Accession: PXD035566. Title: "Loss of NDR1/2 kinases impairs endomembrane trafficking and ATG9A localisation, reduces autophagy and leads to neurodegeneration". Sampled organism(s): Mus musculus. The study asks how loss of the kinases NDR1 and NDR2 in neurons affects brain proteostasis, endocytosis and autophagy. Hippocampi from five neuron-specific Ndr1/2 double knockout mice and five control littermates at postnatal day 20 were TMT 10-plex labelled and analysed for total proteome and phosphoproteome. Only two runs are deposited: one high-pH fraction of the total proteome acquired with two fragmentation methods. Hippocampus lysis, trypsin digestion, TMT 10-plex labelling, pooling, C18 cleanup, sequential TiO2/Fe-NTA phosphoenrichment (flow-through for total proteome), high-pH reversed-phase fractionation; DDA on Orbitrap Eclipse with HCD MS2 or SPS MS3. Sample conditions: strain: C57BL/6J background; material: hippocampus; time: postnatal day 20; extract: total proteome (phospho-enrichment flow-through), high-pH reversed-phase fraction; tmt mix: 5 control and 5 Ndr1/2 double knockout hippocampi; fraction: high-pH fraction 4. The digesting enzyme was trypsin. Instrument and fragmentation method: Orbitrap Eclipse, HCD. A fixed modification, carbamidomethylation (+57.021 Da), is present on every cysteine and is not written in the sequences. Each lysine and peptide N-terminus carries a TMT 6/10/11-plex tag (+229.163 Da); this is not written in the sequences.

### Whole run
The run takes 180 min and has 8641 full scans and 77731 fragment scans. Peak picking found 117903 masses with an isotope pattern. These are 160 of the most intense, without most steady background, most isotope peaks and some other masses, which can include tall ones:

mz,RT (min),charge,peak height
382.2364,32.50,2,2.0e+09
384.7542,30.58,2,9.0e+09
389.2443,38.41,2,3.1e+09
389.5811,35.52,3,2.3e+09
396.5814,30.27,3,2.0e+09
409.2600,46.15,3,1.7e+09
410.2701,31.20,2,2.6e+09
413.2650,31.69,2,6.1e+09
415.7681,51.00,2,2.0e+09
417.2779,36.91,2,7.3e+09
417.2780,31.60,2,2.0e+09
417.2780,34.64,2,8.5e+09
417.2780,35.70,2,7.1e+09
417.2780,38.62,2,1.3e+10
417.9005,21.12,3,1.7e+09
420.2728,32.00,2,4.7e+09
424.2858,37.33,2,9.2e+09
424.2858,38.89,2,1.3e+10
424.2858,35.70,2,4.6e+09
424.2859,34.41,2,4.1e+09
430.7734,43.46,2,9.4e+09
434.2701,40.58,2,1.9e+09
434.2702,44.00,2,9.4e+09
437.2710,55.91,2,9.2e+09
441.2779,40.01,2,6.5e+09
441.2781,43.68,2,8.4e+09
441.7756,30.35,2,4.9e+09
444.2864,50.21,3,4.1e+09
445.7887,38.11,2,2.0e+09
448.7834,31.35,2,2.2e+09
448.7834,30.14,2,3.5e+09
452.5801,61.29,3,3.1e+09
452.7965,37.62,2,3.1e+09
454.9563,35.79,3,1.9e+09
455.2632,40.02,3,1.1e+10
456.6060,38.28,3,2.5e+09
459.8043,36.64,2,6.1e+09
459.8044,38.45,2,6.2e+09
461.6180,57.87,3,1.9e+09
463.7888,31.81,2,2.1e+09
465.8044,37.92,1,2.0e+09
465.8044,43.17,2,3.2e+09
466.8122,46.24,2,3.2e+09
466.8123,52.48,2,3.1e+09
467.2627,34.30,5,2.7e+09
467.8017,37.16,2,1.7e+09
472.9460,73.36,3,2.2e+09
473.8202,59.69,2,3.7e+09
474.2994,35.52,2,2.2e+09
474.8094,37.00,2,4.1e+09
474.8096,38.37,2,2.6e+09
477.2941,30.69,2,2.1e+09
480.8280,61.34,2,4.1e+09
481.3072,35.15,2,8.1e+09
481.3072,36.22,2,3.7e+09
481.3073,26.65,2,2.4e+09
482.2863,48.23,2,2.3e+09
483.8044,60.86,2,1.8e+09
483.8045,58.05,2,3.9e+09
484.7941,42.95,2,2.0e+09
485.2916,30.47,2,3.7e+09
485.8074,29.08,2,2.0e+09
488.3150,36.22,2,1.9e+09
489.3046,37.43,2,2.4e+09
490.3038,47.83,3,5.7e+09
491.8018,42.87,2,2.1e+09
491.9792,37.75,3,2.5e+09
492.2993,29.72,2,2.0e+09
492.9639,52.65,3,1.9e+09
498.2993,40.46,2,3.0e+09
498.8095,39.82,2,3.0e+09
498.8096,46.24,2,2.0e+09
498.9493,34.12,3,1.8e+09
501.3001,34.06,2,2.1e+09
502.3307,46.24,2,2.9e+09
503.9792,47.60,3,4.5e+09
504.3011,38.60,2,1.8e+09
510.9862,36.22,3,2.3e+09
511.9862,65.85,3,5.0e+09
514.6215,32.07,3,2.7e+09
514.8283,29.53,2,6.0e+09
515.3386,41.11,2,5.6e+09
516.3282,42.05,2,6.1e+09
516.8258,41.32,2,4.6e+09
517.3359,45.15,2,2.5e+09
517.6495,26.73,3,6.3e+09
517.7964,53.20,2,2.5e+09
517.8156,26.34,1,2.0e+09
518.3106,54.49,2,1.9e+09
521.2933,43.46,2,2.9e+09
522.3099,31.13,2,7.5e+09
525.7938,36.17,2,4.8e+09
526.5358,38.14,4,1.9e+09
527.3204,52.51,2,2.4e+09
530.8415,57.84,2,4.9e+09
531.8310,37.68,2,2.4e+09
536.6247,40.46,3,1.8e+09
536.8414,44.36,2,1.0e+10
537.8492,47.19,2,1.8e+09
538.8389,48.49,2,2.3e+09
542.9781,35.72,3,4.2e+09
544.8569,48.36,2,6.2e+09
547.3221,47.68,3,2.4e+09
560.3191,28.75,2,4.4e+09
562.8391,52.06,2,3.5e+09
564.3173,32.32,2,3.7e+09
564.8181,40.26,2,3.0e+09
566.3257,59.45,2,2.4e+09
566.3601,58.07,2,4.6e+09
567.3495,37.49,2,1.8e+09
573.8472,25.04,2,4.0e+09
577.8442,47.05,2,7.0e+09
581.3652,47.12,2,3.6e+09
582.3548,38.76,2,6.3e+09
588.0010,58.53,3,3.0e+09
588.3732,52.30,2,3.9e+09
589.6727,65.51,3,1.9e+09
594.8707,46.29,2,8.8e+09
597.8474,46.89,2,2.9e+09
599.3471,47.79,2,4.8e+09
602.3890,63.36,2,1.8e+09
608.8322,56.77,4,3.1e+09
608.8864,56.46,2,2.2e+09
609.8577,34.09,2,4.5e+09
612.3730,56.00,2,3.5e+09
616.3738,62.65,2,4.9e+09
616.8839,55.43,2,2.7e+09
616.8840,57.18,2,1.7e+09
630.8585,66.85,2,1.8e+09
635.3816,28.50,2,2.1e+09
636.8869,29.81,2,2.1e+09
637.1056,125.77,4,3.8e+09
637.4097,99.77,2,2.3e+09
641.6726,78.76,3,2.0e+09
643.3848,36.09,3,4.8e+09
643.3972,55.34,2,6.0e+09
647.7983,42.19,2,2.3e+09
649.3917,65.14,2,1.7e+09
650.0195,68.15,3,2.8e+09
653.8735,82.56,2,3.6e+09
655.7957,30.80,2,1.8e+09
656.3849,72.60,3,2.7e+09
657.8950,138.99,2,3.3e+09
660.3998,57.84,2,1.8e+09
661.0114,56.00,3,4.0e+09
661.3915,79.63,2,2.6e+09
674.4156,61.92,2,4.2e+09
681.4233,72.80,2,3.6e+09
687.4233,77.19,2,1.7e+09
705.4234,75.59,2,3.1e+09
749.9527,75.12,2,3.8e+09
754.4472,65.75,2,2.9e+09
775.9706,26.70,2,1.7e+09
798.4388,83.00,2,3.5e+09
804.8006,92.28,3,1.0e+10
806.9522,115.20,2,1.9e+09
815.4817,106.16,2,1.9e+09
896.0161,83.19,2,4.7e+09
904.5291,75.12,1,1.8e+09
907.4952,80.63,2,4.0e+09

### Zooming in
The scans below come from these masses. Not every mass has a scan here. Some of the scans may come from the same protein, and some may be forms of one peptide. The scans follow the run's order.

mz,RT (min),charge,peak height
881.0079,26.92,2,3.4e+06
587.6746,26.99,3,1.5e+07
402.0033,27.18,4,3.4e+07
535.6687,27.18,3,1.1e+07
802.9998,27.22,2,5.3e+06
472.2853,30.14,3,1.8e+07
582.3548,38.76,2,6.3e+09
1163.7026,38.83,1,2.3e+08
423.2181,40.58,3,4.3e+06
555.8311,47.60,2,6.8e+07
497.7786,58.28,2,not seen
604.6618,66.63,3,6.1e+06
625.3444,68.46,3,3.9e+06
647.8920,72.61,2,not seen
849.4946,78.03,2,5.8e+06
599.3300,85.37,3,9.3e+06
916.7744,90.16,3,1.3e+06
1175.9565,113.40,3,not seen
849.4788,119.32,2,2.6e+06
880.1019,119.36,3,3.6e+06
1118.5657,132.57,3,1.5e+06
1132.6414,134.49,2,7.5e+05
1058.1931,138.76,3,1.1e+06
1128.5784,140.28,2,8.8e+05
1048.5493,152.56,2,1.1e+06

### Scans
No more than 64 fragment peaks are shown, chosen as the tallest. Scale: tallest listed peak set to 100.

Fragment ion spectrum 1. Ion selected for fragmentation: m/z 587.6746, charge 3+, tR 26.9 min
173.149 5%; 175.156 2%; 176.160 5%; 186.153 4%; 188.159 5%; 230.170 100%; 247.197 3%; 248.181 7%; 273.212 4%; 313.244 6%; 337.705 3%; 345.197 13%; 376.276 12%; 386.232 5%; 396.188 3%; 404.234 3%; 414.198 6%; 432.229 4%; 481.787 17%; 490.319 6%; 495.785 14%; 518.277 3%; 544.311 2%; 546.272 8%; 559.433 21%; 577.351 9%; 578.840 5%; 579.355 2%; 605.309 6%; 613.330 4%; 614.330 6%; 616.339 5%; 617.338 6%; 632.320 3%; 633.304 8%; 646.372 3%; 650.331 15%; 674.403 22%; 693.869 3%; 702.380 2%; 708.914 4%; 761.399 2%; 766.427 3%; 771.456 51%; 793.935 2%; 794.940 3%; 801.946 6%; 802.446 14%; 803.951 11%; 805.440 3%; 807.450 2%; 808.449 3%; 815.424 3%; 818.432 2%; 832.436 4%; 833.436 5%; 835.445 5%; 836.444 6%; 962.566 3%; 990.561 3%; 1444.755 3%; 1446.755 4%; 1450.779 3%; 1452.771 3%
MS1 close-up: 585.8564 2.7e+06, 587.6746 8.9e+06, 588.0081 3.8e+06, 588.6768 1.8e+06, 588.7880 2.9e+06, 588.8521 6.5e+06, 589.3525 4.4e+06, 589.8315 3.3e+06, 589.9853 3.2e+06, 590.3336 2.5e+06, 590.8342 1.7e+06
Marked peaks:
tag ion 230.170
y4(2+) 337.705
b1 345.197
y1 376.276
y5(2+) 386.232
int. PPSN 396.188
a2 404.234
b2 432.229
y2 490.319
b5(2+) 495.785
a3 518.277
b6(2+) 544.311
b3 546.272
y3 577.351
a4 605.309
b4 633.304
int. SNSK 646.372
y4 674.403
y9(2+) 708.914
y5 771.456
a5 962.566
b5 990.561
Peptide call: DSNSKPPSNK [99%]
Protein: Neurabin-1 (Ppp1r9a, H3BJD6)

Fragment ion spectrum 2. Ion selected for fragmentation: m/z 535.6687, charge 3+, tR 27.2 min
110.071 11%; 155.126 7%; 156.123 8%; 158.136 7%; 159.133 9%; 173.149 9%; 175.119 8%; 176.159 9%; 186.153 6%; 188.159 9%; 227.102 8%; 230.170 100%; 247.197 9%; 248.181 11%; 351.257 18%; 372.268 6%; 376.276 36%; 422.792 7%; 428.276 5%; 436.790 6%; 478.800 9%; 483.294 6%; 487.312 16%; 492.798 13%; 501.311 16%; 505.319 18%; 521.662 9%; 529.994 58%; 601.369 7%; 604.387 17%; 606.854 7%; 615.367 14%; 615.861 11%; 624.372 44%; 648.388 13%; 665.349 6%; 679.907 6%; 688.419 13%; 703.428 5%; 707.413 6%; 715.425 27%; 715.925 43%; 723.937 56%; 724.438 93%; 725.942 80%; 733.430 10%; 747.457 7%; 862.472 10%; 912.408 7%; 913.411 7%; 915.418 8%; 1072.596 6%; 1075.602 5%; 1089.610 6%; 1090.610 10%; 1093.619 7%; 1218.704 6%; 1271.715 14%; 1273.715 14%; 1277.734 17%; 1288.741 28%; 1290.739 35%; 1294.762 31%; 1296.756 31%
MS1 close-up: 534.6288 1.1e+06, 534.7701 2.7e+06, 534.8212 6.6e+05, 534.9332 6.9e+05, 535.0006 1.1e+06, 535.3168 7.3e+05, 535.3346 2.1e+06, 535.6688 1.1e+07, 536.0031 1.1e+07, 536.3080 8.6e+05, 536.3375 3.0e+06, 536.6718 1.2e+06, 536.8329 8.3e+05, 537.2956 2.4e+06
Marked peaks:
tag ion 230.170
b2(2+) 372.268
y1 376.276
b3-NH3(2+) 428.276
b3(2+) 436.790
y2-H2O 487.312
b4-NH3(2+) 492.798
b4(2+) 501.311
y2 505.319
precursor-NH3(3+) 529.994
y3 604.387
b6-NH3(2+) 606.854
b6(2+) 615.367
y4-H2O 715.425
y4 733.430
y5 862.472
Peptide call: KREEVEK [99%]
Protein: Neurabin-1 (Ppp1r9a, H3BJD6)

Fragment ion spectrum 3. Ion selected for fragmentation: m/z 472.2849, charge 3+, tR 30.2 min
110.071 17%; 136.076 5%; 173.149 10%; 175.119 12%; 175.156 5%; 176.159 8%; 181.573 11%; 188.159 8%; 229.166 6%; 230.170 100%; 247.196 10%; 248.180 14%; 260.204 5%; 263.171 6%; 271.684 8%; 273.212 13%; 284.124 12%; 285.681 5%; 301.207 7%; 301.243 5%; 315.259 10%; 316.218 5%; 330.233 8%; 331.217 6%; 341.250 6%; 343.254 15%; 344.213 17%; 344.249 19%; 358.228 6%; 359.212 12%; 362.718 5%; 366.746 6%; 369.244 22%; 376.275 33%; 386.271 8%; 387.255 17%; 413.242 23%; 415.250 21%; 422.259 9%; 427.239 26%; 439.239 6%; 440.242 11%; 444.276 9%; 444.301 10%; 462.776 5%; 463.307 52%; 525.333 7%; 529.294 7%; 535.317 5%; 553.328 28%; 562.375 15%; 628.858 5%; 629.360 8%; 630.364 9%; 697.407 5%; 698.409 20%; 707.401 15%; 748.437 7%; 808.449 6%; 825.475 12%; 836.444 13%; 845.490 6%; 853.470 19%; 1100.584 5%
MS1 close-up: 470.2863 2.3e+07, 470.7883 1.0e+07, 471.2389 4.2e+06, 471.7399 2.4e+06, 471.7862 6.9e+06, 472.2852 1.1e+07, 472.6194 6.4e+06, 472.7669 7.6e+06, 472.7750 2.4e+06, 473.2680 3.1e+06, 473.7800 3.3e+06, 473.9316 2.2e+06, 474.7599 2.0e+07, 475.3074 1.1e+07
Marked peaks:
tag ion 230.170
int. PGE 284.124
b3(2+) 285.681
b5(2+) 362.718
y1 376.275
b1 386.271
b6(2+) 427.239
y2 463.307
b3-NH3 553.328
y3 562.375
b5-NH3 707.401
y5 748.437
a6 825.475
b6-NH3 836.444
y6 845.490
b6 853.470
Peptide call: RPSPGEVSK [99%]
Protein: Neurabin-1 (Ppp1r9a, H3BJD6)

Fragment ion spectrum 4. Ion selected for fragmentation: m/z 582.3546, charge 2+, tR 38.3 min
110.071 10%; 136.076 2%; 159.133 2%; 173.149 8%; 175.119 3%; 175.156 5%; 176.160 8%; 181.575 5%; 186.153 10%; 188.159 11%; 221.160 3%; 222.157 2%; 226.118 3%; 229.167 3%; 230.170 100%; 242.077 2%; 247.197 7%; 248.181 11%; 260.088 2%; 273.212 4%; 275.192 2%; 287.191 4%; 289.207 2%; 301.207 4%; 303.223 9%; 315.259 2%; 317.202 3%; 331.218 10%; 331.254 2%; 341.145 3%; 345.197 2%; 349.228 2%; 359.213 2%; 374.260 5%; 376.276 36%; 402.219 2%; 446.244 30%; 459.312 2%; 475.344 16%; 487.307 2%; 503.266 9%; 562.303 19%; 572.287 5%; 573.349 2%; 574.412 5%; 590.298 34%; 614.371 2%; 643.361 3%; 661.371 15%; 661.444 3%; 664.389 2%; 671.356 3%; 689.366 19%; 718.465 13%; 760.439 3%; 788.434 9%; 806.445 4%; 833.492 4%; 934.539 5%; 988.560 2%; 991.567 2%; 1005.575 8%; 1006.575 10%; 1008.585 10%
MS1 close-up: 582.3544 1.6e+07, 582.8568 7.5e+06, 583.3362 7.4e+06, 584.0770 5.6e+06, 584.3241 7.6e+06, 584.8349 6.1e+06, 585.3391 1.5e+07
Marked peaks:
tag ion 230.170
int. DGS-H2O 242.077
int. DGS 260.088
a1 303.223
b1 331.218
y1 376.276
b2 446.244
y2 475.344
b3 503.266
a4 562.303
b4-H2O 572.287
precursor-H2O(2+) 573.349
y3 574.412
b4 590.298
a5 661.371
y4 661.444
b5-H2O 671.356
b5 689.366
y5 718.465
a6 760.439
b6 788.434
y6 833.492
Peptide call: TDGSVVK [99%]
Protein: Neurabin-1 (Ppp1r9a, H3BJD6)

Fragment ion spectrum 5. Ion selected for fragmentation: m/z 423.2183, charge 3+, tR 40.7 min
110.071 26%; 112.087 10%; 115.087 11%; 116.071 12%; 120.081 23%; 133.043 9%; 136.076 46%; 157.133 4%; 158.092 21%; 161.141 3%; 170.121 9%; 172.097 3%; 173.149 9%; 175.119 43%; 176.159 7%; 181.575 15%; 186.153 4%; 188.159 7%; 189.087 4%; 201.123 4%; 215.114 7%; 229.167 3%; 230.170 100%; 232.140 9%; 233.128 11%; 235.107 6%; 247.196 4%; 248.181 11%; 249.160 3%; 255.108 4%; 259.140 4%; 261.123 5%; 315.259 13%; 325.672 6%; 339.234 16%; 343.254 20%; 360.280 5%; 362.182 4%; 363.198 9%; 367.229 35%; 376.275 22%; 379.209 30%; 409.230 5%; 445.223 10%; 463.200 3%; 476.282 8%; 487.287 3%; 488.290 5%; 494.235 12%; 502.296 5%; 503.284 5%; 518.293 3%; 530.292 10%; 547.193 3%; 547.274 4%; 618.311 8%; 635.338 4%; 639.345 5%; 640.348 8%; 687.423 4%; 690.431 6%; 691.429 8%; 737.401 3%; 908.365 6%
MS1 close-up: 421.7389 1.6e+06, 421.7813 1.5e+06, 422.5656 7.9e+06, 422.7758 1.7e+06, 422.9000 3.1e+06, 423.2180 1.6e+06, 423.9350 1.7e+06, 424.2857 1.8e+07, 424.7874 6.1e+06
Marked peaks:
imm R-NH3 112.087
imm F 120.081
imm C(cam) 133.043
y1-NH3 158.092
y1 175.119
y2-NH3 215.114
tag ion 230.170
y2 232.140
a1 315.259
y5(2+) 325.672
b1 343.254
y3-NH3 362.182
y3 379.209
b5(2+) 445.223
y7(2+) 463.200
y4 494.235
b2 503.284
int. CDRD 547.193
b3 618.311
y7-NH3 908.365
Peptide call: LCDRDFGR [99%]
Protein: Leucine-rich repeat-containing protein 73 (Lrrc73, B2RWC4)

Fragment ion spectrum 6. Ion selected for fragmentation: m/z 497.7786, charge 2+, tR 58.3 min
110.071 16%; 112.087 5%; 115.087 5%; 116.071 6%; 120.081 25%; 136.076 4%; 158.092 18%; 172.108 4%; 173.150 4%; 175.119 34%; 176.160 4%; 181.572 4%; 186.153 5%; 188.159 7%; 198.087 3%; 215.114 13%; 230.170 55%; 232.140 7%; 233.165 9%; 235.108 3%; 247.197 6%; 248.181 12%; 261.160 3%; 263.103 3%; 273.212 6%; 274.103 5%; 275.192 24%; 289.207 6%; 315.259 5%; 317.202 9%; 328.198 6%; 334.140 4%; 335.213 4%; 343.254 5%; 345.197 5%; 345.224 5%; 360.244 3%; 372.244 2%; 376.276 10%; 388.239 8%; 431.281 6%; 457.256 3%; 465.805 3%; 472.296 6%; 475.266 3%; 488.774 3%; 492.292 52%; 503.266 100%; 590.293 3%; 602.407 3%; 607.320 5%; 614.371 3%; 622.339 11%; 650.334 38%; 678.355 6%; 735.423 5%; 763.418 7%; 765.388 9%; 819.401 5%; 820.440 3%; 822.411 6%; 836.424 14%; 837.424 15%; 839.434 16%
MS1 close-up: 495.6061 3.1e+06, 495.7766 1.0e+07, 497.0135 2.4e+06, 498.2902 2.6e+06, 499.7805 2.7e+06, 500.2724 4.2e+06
Marked peaks:
imm R-NH3 112.087
imm F 120.081
y1-NH3 158.092
y1 175.119
y2-NH3 215.114
tag ion 230.170
y2 232.140
int. FL-CO 233.165
int. DF-CO 235.108
int. FL 261.160
int. DF 263.103
a1 289.207
b1 317.202
y3-NH3 328.198
int. ADF 334.140
y3 345.224
a2 360.244
b2 388.239
a3 475.266
precursor-H2O(2+) 488.774
y4 492.292
b3 503.266
y5-NH3 590.293
y5 607.320
a4 622.339
b4 650.334
y6 678.355
a5 735.423
b5 763.418
b6 820.440
Peptide call: SADFLGR [99%]
Protein: Multiple C2 and transmembrane domain-containing protein 1 (Mctp1, E9PV86)

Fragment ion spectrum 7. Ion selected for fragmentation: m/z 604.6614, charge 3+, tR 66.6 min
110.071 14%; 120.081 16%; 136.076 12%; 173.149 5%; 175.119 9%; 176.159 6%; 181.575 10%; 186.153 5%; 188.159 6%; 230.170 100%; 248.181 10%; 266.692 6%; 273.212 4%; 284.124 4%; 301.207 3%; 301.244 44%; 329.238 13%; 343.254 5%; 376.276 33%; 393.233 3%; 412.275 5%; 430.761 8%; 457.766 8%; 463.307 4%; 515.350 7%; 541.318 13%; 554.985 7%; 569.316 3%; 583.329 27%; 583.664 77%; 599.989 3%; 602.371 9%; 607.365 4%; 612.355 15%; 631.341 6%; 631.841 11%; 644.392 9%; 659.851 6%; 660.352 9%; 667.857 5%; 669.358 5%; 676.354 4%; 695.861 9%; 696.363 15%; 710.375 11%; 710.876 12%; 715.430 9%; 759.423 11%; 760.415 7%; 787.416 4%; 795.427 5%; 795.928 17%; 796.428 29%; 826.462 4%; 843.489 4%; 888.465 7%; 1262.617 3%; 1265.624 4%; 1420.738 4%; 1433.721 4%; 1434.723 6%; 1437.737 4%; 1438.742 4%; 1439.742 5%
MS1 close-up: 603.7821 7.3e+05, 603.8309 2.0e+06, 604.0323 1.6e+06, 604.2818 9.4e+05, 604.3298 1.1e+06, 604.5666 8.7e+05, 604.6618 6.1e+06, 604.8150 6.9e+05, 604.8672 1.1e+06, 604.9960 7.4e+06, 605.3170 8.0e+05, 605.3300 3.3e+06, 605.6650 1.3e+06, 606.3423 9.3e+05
Marked peaks:
imm F 120.081
tag ion 230.170
y2(2+) 266.692
a1 301.244
b1 329.238
y1 376.276
b2-CH4SO 412.275
y5(2+) 430.761
y2-NH3 515.350
b3-CH4SO 541.318
precursor-CH4SO(3+) 583.329
b4-CH4SO 612.355
y3-NH3 644.392
y9-H2O(2+) 659.851
y9-H2O(2+) 13C 660.352
b4 676.354
y4-NH3 715.430
b5-CH4SO 759.423
y5-NH3 843.489
b6-CH4SO 888.465
Peptide call: VM[Oxidation]EAFEQAERK [99%]
Protein: 2-oxoisovalerate dehydrogenase subunit alpha, mitochondrial (Bckdha, P50136)

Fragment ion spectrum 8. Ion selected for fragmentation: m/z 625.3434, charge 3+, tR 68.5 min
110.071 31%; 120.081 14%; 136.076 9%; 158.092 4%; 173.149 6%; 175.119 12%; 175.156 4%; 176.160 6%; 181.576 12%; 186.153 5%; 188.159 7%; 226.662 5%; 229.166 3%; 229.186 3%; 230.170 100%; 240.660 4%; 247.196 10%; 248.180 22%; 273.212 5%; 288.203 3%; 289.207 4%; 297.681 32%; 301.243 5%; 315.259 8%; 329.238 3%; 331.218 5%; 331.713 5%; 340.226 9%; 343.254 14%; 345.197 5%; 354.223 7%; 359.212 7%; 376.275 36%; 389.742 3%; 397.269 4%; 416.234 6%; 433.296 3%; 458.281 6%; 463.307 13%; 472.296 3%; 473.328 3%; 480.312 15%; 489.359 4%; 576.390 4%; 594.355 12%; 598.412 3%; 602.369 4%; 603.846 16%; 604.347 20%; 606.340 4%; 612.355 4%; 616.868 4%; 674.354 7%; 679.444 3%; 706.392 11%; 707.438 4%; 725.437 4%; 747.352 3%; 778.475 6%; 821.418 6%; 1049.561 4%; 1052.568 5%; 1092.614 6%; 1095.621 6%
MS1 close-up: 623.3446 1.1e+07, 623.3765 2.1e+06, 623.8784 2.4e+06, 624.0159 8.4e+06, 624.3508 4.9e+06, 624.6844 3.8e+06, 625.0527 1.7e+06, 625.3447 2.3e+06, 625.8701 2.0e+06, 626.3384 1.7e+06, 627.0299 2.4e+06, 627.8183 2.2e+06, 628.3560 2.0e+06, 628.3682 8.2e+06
Marked peaks:
imm H 110.071
imm F 120.081
tag ion 230.170
b2(2+) 240.660
b3(2+) 297.681
a1 315.259
b1 343.254
b4(2+) 354.223
y1 376.275
b5(2+) 389.742
y2 463.307
b2 480.312
b3 594.355
a4 679.444
y5 706.392
b4 707.438
b5 778.475
y6 821.418
Peptide call: LHNLAQFDGGESK [99%]
Protein: Transformation/transcription domain-associated protein (Trrap, Q80YV3)

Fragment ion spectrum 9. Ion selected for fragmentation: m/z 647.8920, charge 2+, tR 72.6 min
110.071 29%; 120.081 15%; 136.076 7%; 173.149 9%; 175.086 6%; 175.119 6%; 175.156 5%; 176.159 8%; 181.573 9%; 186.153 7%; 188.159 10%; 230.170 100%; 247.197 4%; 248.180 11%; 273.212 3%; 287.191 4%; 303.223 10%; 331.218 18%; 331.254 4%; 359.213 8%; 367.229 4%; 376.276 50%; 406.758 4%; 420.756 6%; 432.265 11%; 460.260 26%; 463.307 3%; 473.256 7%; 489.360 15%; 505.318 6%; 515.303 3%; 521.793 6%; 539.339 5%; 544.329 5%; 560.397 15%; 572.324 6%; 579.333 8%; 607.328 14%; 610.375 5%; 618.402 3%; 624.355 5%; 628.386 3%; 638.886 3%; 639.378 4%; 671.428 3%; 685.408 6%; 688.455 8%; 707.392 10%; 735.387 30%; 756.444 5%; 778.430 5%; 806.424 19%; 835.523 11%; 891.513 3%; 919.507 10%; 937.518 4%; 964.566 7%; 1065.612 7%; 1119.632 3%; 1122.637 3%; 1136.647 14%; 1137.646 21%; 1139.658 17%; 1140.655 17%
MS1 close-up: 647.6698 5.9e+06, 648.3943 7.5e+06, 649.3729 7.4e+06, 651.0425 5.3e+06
Marked peaks:
imm F 120.081
tag ion 230.170
a1 303.223
b1 331.218
y1 376.276
a2 432.265
b2 460.260
y2 489.360
y3 560.397
a3 579.333
b3 607.328
precursor-H2O(2+) 638.886
precursor-NH3(2+) 639.378
y4-NH3 671.428
y4 688.455
a4 707.392
b4 735.387
a5 778.430
b5 806.424
y5 835.523
a6 891.513
b6 919.507
y6 964.566
Peptide call: TEFQALK [99%]
Protein: Neurabin-1 (Ppp1r9a, H3BJD6)

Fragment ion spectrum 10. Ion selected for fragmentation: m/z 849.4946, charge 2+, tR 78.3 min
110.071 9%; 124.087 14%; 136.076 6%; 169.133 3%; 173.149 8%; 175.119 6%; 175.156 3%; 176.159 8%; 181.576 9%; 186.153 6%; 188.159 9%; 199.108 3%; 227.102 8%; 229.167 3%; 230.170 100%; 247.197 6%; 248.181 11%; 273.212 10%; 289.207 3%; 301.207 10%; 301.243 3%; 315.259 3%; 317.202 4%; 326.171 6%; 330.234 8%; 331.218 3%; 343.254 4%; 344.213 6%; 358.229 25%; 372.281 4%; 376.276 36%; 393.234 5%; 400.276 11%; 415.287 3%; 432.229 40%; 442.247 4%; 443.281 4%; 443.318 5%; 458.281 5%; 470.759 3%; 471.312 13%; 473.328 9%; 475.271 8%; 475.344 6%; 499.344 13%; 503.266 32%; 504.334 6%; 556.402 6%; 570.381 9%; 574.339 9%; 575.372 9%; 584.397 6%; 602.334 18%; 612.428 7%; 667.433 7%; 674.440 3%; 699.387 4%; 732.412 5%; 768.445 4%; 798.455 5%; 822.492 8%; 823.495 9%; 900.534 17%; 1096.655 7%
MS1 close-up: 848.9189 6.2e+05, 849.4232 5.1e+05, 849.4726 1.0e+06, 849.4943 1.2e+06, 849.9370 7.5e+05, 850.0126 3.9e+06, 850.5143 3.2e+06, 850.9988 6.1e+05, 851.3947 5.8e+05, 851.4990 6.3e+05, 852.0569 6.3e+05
Marked peaks:
tag ion 230.170
a1 289.207
b1 317.202
int. VPE 326.171
y1 376.276
b2 432.229
a3 475.271
b3 503.266
y2 504.334
a4 574.339
y3 575.372
b4 602.334
y4 674.440
b5 699.387
b6 798.455
y6 900.534
y8 1096.655
Peptide call: SDAVPVPEVAQK [99%]
Protein: Neurabin-1 (Ppp1r9a, H3BJD6)
Another precursor seems to contribute: AVVIYQEPPPK (2+, m/z 850.01): b2 400.276, y2 473.328, b3 499.344, y3 570.381, b4 612.428, y4 667.433

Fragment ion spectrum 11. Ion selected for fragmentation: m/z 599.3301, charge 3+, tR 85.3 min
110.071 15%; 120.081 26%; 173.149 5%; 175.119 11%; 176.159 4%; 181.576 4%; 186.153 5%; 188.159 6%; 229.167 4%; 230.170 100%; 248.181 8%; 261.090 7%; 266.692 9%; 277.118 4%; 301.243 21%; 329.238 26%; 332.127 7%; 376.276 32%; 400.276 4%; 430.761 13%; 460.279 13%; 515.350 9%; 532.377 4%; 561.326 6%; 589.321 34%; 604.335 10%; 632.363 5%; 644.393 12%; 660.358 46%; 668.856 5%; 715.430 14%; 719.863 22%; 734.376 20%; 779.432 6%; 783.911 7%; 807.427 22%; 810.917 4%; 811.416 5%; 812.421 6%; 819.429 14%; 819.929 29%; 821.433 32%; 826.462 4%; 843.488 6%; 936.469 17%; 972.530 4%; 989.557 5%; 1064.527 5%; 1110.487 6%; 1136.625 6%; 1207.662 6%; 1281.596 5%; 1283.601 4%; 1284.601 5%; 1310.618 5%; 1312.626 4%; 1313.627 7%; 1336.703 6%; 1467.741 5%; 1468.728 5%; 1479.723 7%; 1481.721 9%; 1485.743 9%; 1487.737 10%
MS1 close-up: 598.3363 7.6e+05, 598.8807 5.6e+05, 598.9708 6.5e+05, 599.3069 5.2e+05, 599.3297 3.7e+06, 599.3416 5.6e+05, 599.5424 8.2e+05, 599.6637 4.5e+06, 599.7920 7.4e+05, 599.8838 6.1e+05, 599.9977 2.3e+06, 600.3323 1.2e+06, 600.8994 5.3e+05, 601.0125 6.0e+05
Relative to scan 7, the neutral mass is about 15.99 Da lighter. Recurring here: that scan's b1, y1, y2(2+) and y5(2+). Moved by the same mass: that scan's b4 to 660.358.
Marked peaks:
imm F 120.081
tag ion 230.170
int. ME 261.090
y2(2+) 266.692
int. FE 277.118
a1 301.243
b1 329.238
int. MEA 332.127
y1 376.276
y5(2+) 430.761
b2 460.279
y2-NH3 515.350
y2 532.377
a3 561.326
b3 589.321
y8(2+) 604.335
a4 632.363
y3-NH3 644.393
b4 660.358
y9(2+) 668.856
y4-NH3 715.430
y10(2+) 734.376
a5 779.432
b5 807.427
y5-NH3 843.488
b6 936.469
y6-NH3 972.530
y6 989.557
b7 1064.527
y7 1136.625
y8 1207.662
y9 1336.703
y10 1467.741
Peptide call: VMEAFEQAERK [99%]
Protein: 2-oxoisovalerate dehydrogenase subunit alpha, mitochondrial (Bckdha, P50136)

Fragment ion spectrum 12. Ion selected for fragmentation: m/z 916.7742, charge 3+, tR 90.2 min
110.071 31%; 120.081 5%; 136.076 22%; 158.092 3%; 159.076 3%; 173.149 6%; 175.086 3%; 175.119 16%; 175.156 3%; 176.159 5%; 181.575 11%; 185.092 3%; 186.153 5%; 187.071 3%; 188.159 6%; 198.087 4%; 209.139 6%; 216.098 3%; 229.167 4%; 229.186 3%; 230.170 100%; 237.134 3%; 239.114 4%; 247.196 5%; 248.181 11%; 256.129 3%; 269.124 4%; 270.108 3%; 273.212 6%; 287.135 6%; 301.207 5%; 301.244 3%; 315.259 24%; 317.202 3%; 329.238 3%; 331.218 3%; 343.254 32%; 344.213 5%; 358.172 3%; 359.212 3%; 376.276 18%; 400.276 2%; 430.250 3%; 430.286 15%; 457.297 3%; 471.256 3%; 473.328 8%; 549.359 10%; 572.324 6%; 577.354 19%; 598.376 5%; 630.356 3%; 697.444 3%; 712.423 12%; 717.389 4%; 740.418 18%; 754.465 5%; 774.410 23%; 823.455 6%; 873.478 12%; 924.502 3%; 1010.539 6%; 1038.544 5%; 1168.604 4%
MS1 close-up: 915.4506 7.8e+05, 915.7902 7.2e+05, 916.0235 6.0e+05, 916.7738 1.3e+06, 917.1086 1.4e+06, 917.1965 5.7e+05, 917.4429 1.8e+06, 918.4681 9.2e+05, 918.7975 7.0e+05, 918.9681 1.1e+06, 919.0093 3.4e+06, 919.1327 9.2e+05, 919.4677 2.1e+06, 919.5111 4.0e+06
Marked peaks:
imm H 110.071
imm F 120.081
imm Y 136.076
y1-NH3 158.092
int. GT 159.076
y1 175.119
int. GE 187.071
int. TN-H2O 198.087
int. HV-CO 209.139
int. TN 216.098
tag ion 230.170
int. HV 237.134
int. TH 239.114
y2-NH3 287.135
a1 315.259
b1 343.254
b2 430.286
y4-NH3 471.256
a3 549.359
b3 577.354
y6 630.356
a4 712.423
y7 717.389
b4 740.418
y8 774.410
b5-CH4SO 823.455
y9 873.478
b6-CH4SO 924.502
y10 1010.539
b7-CH4SO 1038.544
y12 1168.604
Peptide call: ISFYM[Oxidation]TNYGEEGTHVGSAAALER [99%]
Protein: 2-oxoisovalerate dehydrogenase subunit alpha, mitochondrial (Bckdha, P50136)

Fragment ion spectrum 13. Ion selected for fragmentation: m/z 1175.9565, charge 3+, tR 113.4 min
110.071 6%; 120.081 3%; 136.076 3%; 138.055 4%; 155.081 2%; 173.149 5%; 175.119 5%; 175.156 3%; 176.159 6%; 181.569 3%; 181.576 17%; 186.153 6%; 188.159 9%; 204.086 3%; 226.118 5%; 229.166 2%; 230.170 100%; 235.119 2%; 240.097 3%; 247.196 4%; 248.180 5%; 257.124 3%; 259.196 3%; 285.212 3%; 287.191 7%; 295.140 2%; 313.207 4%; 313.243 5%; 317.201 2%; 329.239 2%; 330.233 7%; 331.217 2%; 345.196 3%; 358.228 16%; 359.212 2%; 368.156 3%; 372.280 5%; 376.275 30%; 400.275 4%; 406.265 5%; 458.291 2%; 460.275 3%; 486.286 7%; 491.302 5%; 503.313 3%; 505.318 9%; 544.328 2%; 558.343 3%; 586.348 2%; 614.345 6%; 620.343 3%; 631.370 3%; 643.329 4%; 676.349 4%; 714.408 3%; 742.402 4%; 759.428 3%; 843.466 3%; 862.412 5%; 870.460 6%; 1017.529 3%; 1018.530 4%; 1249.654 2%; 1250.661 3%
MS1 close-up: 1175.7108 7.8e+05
Marked peaks:
imm F 120.081
int. PGA 226.118
tag ion 230.170
a1 330.233
b1 358.228
y1 376.275
a2 458.291
b2 486.286
y2 491.302
a3 586.348
b3 614.345
a4 714.408
b4 742.402
b5 870.460
b6 1017.529
b6 13C 1018.530
y10 1249.654
y10 13C 1250.661
Peptide call: QQQQQFPSLDDKPQFPGASAEFVDK via the M+3 peak [90%]
Protein: 2-oxoisovalerate dehydrogenase subunit alpha, mitochondrial (Bckdha, P50136)

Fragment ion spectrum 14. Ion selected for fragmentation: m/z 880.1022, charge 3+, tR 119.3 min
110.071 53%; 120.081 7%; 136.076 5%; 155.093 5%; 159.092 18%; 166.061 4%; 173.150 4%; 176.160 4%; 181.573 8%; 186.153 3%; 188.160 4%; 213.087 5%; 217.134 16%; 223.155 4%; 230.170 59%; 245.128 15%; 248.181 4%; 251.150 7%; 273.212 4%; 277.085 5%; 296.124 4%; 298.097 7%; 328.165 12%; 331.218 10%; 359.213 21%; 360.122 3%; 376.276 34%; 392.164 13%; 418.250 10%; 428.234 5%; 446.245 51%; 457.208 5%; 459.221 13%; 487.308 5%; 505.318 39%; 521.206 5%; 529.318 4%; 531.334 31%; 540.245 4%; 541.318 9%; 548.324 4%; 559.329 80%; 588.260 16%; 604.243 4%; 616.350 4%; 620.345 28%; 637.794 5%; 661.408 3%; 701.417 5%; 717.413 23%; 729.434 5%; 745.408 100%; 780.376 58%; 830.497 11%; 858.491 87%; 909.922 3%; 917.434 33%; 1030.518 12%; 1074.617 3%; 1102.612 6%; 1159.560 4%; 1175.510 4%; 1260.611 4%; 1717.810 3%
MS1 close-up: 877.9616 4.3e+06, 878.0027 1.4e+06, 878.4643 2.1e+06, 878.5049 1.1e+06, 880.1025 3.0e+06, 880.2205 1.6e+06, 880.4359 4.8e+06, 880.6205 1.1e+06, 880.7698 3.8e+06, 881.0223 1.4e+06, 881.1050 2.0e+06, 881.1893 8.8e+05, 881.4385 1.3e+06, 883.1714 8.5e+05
Marked peaks:
imm H 110.071
imm F 120.081
imm W 159.092
int. PF-CO 217.134
int. LH-CO 223.155
tag ion 230.170
int. PF 245.128
int. LH 251.150
int. M[Oxidation]E 277.085
int. HC 298.097
a1 331.218
b1 359.213
y1 376.276
int. PFM[Oxidation] 392.164
a2 418.250
b2-H2O 428.234
b2 446.245
y5(2+) 459.221
y2-H2O 487.308
y2 505.318
int. PFM[Oxidation]E 521.206
a3 531.334
b3-H2O 541.318
b3 559.329
y3 620.345
a4 717.413
b4 745.408
y4 780.376
a5 830.497
b5 858.491
y5 917.434
y6 1030.518
a7 1074.617
b7 1102.612
y7 1159.560
y8 1260.611
Peptide call: ESIWLPFM[Oxidation]ETELHCDEK [99%]
Protein: Serine hydrolase RBBP9 (Rbbp9, O88851)

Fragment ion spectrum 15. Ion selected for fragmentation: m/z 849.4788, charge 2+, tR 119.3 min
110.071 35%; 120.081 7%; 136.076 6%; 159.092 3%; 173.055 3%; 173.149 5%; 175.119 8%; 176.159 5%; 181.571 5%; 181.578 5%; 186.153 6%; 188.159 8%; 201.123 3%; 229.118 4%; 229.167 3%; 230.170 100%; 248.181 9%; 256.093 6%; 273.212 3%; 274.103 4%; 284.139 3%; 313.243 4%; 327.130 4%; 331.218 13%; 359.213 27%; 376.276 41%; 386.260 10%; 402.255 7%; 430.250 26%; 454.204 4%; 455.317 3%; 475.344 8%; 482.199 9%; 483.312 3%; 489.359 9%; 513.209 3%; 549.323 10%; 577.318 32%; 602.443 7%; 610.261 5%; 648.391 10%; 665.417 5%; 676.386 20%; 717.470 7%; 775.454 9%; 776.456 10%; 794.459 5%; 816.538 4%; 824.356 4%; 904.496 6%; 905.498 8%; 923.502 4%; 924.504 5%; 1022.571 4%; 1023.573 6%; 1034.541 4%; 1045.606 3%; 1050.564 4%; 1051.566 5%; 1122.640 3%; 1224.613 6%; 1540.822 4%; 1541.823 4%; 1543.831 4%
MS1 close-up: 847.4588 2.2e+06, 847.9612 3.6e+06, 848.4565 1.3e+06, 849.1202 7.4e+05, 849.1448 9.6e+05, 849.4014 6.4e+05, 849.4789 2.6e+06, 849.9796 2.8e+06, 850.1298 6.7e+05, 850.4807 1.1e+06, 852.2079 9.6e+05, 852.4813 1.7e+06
Marked peaks:
imm F 120.081
imm W 159.092
int. VE-CO 201.123
int. VE 229.118
tag ion 230.170
a1 331.218
b1 359.213
y1 376.276
a2 402.255
b2 430.250
y2 475.344
a3 549.323
b3 577.318
y3-NH3 648.391
y3 665.417
b4 676.386
b5 775.454
y4-H2O 776.456
y4 794.459
b6 904.496
y5-H2O 905.498
y5 923.502
y6 1022.571
Peptide call: EAFVVEEW[Trp->Kynurenin]VK [90%]
Protein: Coatomer subunit beta' (Copb2, O55029)

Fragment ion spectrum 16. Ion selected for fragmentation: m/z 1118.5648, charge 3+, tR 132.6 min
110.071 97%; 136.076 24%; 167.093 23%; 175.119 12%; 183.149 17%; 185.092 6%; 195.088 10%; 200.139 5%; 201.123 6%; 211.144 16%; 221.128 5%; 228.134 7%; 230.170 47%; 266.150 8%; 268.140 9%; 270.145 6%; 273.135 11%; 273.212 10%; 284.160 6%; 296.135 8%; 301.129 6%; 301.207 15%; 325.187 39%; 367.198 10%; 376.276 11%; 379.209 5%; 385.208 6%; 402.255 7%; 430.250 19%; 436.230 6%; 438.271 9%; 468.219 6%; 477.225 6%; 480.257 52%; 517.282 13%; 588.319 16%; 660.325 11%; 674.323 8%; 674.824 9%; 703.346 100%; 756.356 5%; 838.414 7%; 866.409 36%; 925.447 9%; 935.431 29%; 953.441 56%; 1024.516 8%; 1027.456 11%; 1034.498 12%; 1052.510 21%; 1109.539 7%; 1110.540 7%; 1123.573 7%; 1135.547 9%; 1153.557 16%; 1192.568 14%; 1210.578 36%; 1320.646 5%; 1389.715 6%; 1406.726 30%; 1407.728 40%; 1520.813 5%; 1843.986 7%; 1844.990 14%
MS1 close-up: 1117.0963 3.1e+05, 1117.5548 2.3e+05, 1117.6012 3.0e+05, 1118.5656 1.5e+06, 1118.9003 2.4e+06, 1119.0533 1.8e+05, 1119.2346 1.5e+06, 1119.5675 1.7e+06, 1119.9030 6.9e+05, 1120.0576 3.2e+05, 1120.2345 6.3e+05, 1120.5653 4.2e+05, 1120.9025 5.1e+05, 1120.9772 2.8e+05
Marked peaks:
imm H 110.071
imm Y 136.076
int. GH-CO 167.093
y1 175.119
int. PL-CO 183.149
int. PS 185.092
int. GH 195.088
int. LN-CO 200.139
int. VT 201.123
int. PL 211.144
int. LN 228.134
tag ion 230.170
int. PSV-H2O 266.150
int. HY-CO 273.135
a1 273.212
int. PSV 284.160
int. TGH 296.135
int. HY 301.129
b1 301.207
int. PLN 325.187
y3 379.209
int. PSVT 385.208
a2 402.255
b2 430.250
int. PLNL 438.271
y4 480.257
b3 517.282
b4 588.319
b11(2+) 674.323
b11(2+) 13C 674.824
b5 703.346
a6 838.414
b6 866.409
a7 925.447
b7-H2O 935.431
b7 953.441
a8 1024.516
b8-H2O 1034.498
b8 1052.510
y10 1123.573
b9-H2O 1135.547
b9 1153.557
b10-H2O 1192.568
b10 1210.578
y13 1406.726
y13 13C 1407.728
y17 1843.986
y17 13C 1844.990
Peptide call: AESADYSVTGHYPLNLPSVTVTNLDTFGR [99%]
Protein: Neurabin-1 (Ppp1r9a, H3BJD6)

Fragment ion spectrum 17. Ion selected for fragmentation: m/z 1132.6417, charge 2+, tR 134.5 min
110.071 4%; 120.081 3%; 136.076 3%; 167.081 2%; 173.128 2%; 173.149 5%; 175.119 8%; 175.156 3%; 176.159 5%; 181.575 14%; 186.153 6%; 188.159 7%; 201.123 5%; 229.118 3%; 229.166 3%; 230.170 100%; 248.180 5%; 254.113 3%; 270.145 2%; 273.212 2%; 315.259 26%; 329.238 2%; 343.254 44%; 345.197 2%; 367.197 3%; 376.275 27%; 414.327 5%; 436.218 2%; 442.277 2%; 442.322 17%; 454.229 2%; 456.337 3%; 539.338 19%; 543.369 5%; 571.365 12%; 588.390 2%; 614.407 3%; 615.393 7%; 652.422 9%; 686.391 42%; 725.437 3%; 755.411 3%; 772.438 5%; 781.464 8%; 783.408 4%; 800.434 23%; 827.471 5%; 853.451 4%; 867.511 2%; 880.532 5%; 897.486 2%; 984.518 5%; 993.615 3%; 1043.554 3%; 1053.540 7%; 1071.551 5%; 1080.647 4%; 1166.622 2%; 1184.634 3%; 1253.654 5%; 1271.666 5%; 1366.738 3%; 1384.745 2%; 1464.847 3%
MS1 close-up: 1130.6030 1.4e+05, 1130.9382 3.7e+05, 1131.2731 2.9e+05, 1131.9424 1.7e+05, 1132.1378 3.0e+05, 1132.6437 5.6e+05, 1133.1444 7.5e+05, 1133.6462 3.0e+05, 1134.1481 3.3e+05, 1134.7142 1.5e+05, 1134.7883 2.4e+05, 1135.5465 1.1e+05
Marked peaks:
imm Y 136.076
int. SL-CO 173.128
int. SL 201.123
int. VE 229.118
tag ion 230.170
a1 315.259
b1 343.254
y1 376.275
a2 414.327
b2 442.322
y2 539.338
a3 543.369
b3 571.365
y3 652.422
b4 686.391
a5 772.438
y4 781.464
b5-NH3 783.408
b5 800.434
y5 880.532
b6 897.486
b7 984.518
y6 993.615
a8 1043.554
b8-H2O 1053.540
b8 1071.551
y7 1080.647
b9-H2O 1166.622
b9 1184.634
b10-H2O 1253.654
b10 1271.666
b11-H2O 1366.738
b11 1384.745
y11 1464.847
Peptide call: LVEDNPSSLSLVEIYK [99%]
Protein: Transformation/transcription domain-associated protein (Trrap, Q80YV3)

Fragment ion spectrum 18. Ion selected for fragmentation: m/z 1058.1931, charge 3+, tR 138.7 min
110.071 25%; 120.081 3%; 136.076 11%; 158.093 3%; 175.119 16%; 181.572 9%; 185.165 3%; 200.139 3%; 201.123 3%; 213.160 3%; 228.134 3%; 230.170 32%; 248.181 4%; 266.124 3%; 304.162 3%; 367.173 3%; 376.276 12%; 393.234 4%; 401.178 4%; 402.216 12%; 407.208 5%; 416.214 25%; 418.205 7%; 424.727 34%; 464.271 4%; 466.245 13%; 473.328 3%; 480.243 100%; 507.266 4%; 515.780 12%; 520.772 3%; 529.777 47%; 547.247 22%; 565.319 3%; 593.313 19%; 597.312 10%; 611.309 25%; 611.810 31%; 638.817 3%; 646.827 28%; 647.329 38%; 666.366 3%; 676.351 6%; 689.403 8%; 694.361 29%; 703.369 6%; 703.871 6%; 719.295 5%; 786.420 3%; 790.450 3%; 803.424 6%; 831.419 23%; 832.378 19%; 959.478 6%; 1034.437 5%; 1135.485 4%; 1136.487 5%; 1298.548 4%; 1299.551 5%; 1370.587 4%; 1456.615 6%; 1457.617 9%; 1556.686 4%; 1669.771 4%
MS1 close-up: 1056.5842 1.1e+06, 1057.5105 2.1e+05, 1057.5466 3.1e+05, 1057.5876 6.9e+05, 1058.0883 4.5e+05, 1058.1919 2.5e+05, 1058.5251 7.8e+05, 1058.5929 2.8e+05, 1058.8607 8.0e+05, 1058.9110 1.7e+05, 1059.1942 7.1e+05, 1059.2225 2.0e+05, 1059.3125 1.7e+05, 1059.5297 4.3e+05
Marked peaks:
imm H 110.071
imm Y 136.076
y1-NH3 158.093
y1 175.119
int. LV-CO 185.165
int. QV-CO 200.139
int. LV 213.160
int. QV 228.134
tag ion 230.170
int. HQ 266.124
y2 304.162
int. THQ 367.173
b1 393.234
y3-NH3 401.178
b5-H2O(2+) 407.208
b5(2+) 416.214
y3 418.205
b2 464.271
b6(2+) 480.243
b7-H2O(2+) 520.772
b7(2+) 529.777
y4 547.247
a3 565.319
b3 593.313
b8(2+) 611.309
b8(2+) 13C 611.810
b9(2+) 646.827
b9(2+) 13C 647.329
a4 666.366
b4-H2O 676.351
b4 694.361
b10(2+) 703.369
b10(2+) 13C 703.871
y6 719.295
a5 803.424
b5 831.419
y7 832.378
b6 959.478
y9 1034.437
y10 1135.485
y11 1298.548
y11 13C 1299.551
y13 1456.615
y13 13C 1457.617
Peptide call: YAETHQVYALVLVSAYTSDLGDENER [99%]
Protein: Serine hydrolase RBBP9 (Rbbp9, O88851)

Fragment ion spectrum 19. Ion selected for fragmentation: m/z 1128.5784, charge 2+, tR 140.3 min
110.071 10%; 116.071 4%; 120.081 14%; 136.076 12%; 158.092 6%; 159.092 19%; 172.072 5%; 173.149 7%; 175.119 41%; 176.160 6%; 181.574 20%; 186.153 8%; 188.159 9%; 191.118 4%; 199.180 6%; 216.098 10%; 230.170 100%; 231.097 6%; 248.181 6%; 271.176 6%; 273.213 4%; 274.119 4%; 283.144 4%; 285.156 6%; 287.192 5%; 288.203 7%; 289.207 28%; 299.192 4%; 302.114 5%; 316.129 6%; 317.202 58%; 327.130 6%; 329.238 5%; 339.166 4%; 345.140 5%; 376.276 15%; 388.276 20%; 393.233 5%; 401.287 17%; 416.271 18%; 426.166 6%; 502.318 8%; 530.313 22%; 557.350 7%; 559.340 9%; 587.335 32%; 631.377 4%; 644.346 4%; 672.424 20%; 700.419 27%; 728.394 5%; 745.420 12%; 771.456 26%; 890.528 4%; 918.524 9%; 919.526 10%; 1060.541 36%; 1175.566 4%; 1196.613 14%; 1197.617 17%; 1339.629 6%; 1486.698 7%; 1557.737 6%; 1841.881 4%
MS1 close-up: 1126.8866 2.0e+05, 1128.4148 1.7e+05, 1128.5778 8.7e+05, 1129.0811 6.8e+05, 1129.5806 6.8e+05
Marked peaks:
imm F 120.081
imm Y 136.076
y1-NH3 158.092
imm W 159.092
int. NG 172.072
y1 175.119
int. NT 216.098
tag ion 230.170
int. TE 231.097
y2-NH3 271.176
int. DW-CO 274.119
int. NGL 285.156
y2 288.203
a1 289.207
int. DW 302.114
int. WE 316.129
b1 317.202
int. ENT-H2O 327.130
int. ENT 345.140
a2 388.276
y3 401.287
b2 416.271
int. FYD 426.166
a3 502.318
b3 530.313
a4 559.340
b4 587.335
y5 631.377
a5 672.424
b5 700.419
y6-NH3 728.394
y6 745.420
b6 771.456
a7 890.528
b7 918.524
b7 13C 919.526
y8 1060.541
y9 1175.566
b9 1196.613
b9 13C 1197.617
Peptide call: SVNGLAFYDWENTELIR [99%]
Protein: Coatomer subunit beta' (Copb2, O55029)

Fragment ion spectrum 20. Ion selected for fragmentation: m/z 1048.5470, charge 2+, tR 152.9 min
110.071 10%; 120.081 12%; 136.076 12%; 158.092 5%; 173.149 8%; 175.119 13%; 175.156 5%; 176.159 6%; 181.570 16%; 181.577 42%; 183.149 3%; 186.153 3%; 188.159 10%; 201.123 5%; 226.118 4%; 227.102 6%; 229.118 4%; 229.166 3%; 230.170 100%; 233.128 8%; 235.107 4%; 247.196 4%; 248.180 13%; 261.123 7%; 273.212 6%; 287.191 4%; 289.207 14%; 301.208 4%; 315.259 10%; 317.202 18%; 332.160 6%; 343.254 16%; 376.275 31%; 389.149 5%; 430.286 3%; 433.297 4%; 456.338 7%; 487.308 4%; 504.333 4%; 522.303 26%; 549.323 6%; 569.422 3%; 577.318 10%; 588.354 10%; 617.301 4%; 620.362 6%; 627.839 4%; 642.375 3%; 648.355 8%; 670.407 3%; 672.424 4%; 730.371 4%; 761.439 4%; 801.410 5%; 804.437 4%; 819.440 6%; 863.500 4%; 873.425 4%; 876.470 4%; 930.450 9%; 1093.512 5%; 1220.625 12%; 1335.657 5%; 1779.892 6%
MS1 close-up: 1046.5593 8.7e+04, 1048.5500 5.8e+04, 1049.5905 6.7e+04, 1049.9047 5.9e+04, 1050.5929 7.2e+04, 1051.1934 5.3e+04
Marked peaks:
imm F 120.081
imm Y 136.076
y1-NH3 158.092
y1 175.119
tag ion 230.170
a1 289.207
b1 317.202
int. PYA 332.160
y4 522.303
a3 549.323
b3 577.318
a4 620.362
b4 648.355
b5 761.439
y7 863.500
b6 876.470
y10 1220.625
y11 1335.657
y15 1779.892
Peptide call: SPYAIDNNELLDFLSR [99%]
Protein: Multiple C2 and transmembrane domain-containing protein 1 (Mctp1, E9PV86)

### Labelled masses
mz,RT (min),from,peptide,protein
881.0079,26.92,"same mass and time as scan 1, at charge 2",DSNSKPPSNK,Ppp1r9a
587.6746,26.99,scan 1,DSNSKPPSNK,Ppp1r9a
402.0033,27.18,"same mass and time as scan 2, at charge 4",KREEVEK,Ppp1r9a
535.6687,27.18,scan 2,KREEVEK,Ppp1r9a
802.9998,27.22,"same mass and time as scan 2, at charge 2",KREEVEK,Ppp1r9a
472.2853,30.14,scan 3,RPSPGEVSK,Ppp1r9a
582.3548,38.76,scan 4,TDGSVVK,Ppp1r9a
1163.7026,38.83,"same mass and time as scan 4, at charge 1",TDGSVVK,Ppp1r9a
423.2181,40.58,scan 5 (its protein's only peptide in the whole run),LCDRDFGR,Lrrc73 (rests on one peptide)
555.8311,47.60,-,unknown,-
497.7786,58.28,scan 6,SADFLGR,Mctp1
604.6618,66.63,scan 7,VM[Oxidation]EAFEQAERK,Bckdha
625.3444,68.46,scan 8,LHNLAQFDGGESK,Trrap
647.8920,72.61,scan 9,TEFQALK,Ppp1r9a
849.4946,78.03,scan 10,SDAVPVPEVAQK,Ppp1r9a
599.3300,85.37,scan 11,VMEAFEQAERK,Bckdha
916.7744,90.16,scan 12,ISFYM[Oxidation]TNYGEEGTHVGSAAALER,Bckdha
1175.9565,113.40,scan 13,QQQQQFPSLDDKPQFPGASAEFVDK via the M+3 peak,Bckdha
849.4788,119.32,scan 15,EAFVVEEW[Trp->Kynurenin]VK,Copb2
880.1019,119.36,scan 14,ESIWLPFM[Oxidation]ETELHCDEK,Rbbp9
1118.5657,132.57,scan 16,AESADYSVTGHYPLNLPSVTVTNLDTFGR,Ppp1r9a
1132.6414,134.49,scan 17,LVEDNPSSLSLVEIYK,Trrap
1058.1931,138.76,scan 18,YAETHQVYALVLVSAYTSDLGDENER,Rbbp9
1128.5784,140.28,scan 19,SVNGLAFYDWENTELIR,Copb2
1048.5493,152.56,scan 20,SPYAIDNNELLDFLSR,Mctp1

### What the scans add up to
- Scans 1, 2, 3, 4, 9, 10 and 16: 7 peptides of Neurabin-1 (Ppp1r9a, H3BJD6). These scans cover residues 25-31, 109-115, 223-251, 254-263, 274-285, 792-798 and 839-847 of its 1292 residues.
- Scans 6 and 20: 2 peptides of Multiple C2 and transmembrane domain-containing protein 1 (Mctp1, E9PV86). These scans cover residues 652-658 and 906-921 of its 951 residues.
- Scans 7, 11, 12 and 13: 3 peptides of 2-oxoisovalerate dehydrogenase subunit alpha, mitochondrial (Bckdha, P50136). These scans cover residues 37-61, 125-147 and 387-397 of its 442 residues.
- Scans 8 and 17: 2 peptides of Transformation/transcription domain-associated protein (Trrap, Q80YV3). These scans cover residues 2289-2304 and 2528-2540 of its 2565 residues.
- Scans 14 and 18: 2 peptides of Serine hydrolase RBBP9 (Rbbp9, O88851). These scans cover residues 52-68 and 84-109 of its 186 residues.
- Scans 15 and 19: 2 peptides of Coatomer subunit beta' (Copb2, O55029). These scans cover residues 443-459 and 803-812 of its 905 residues.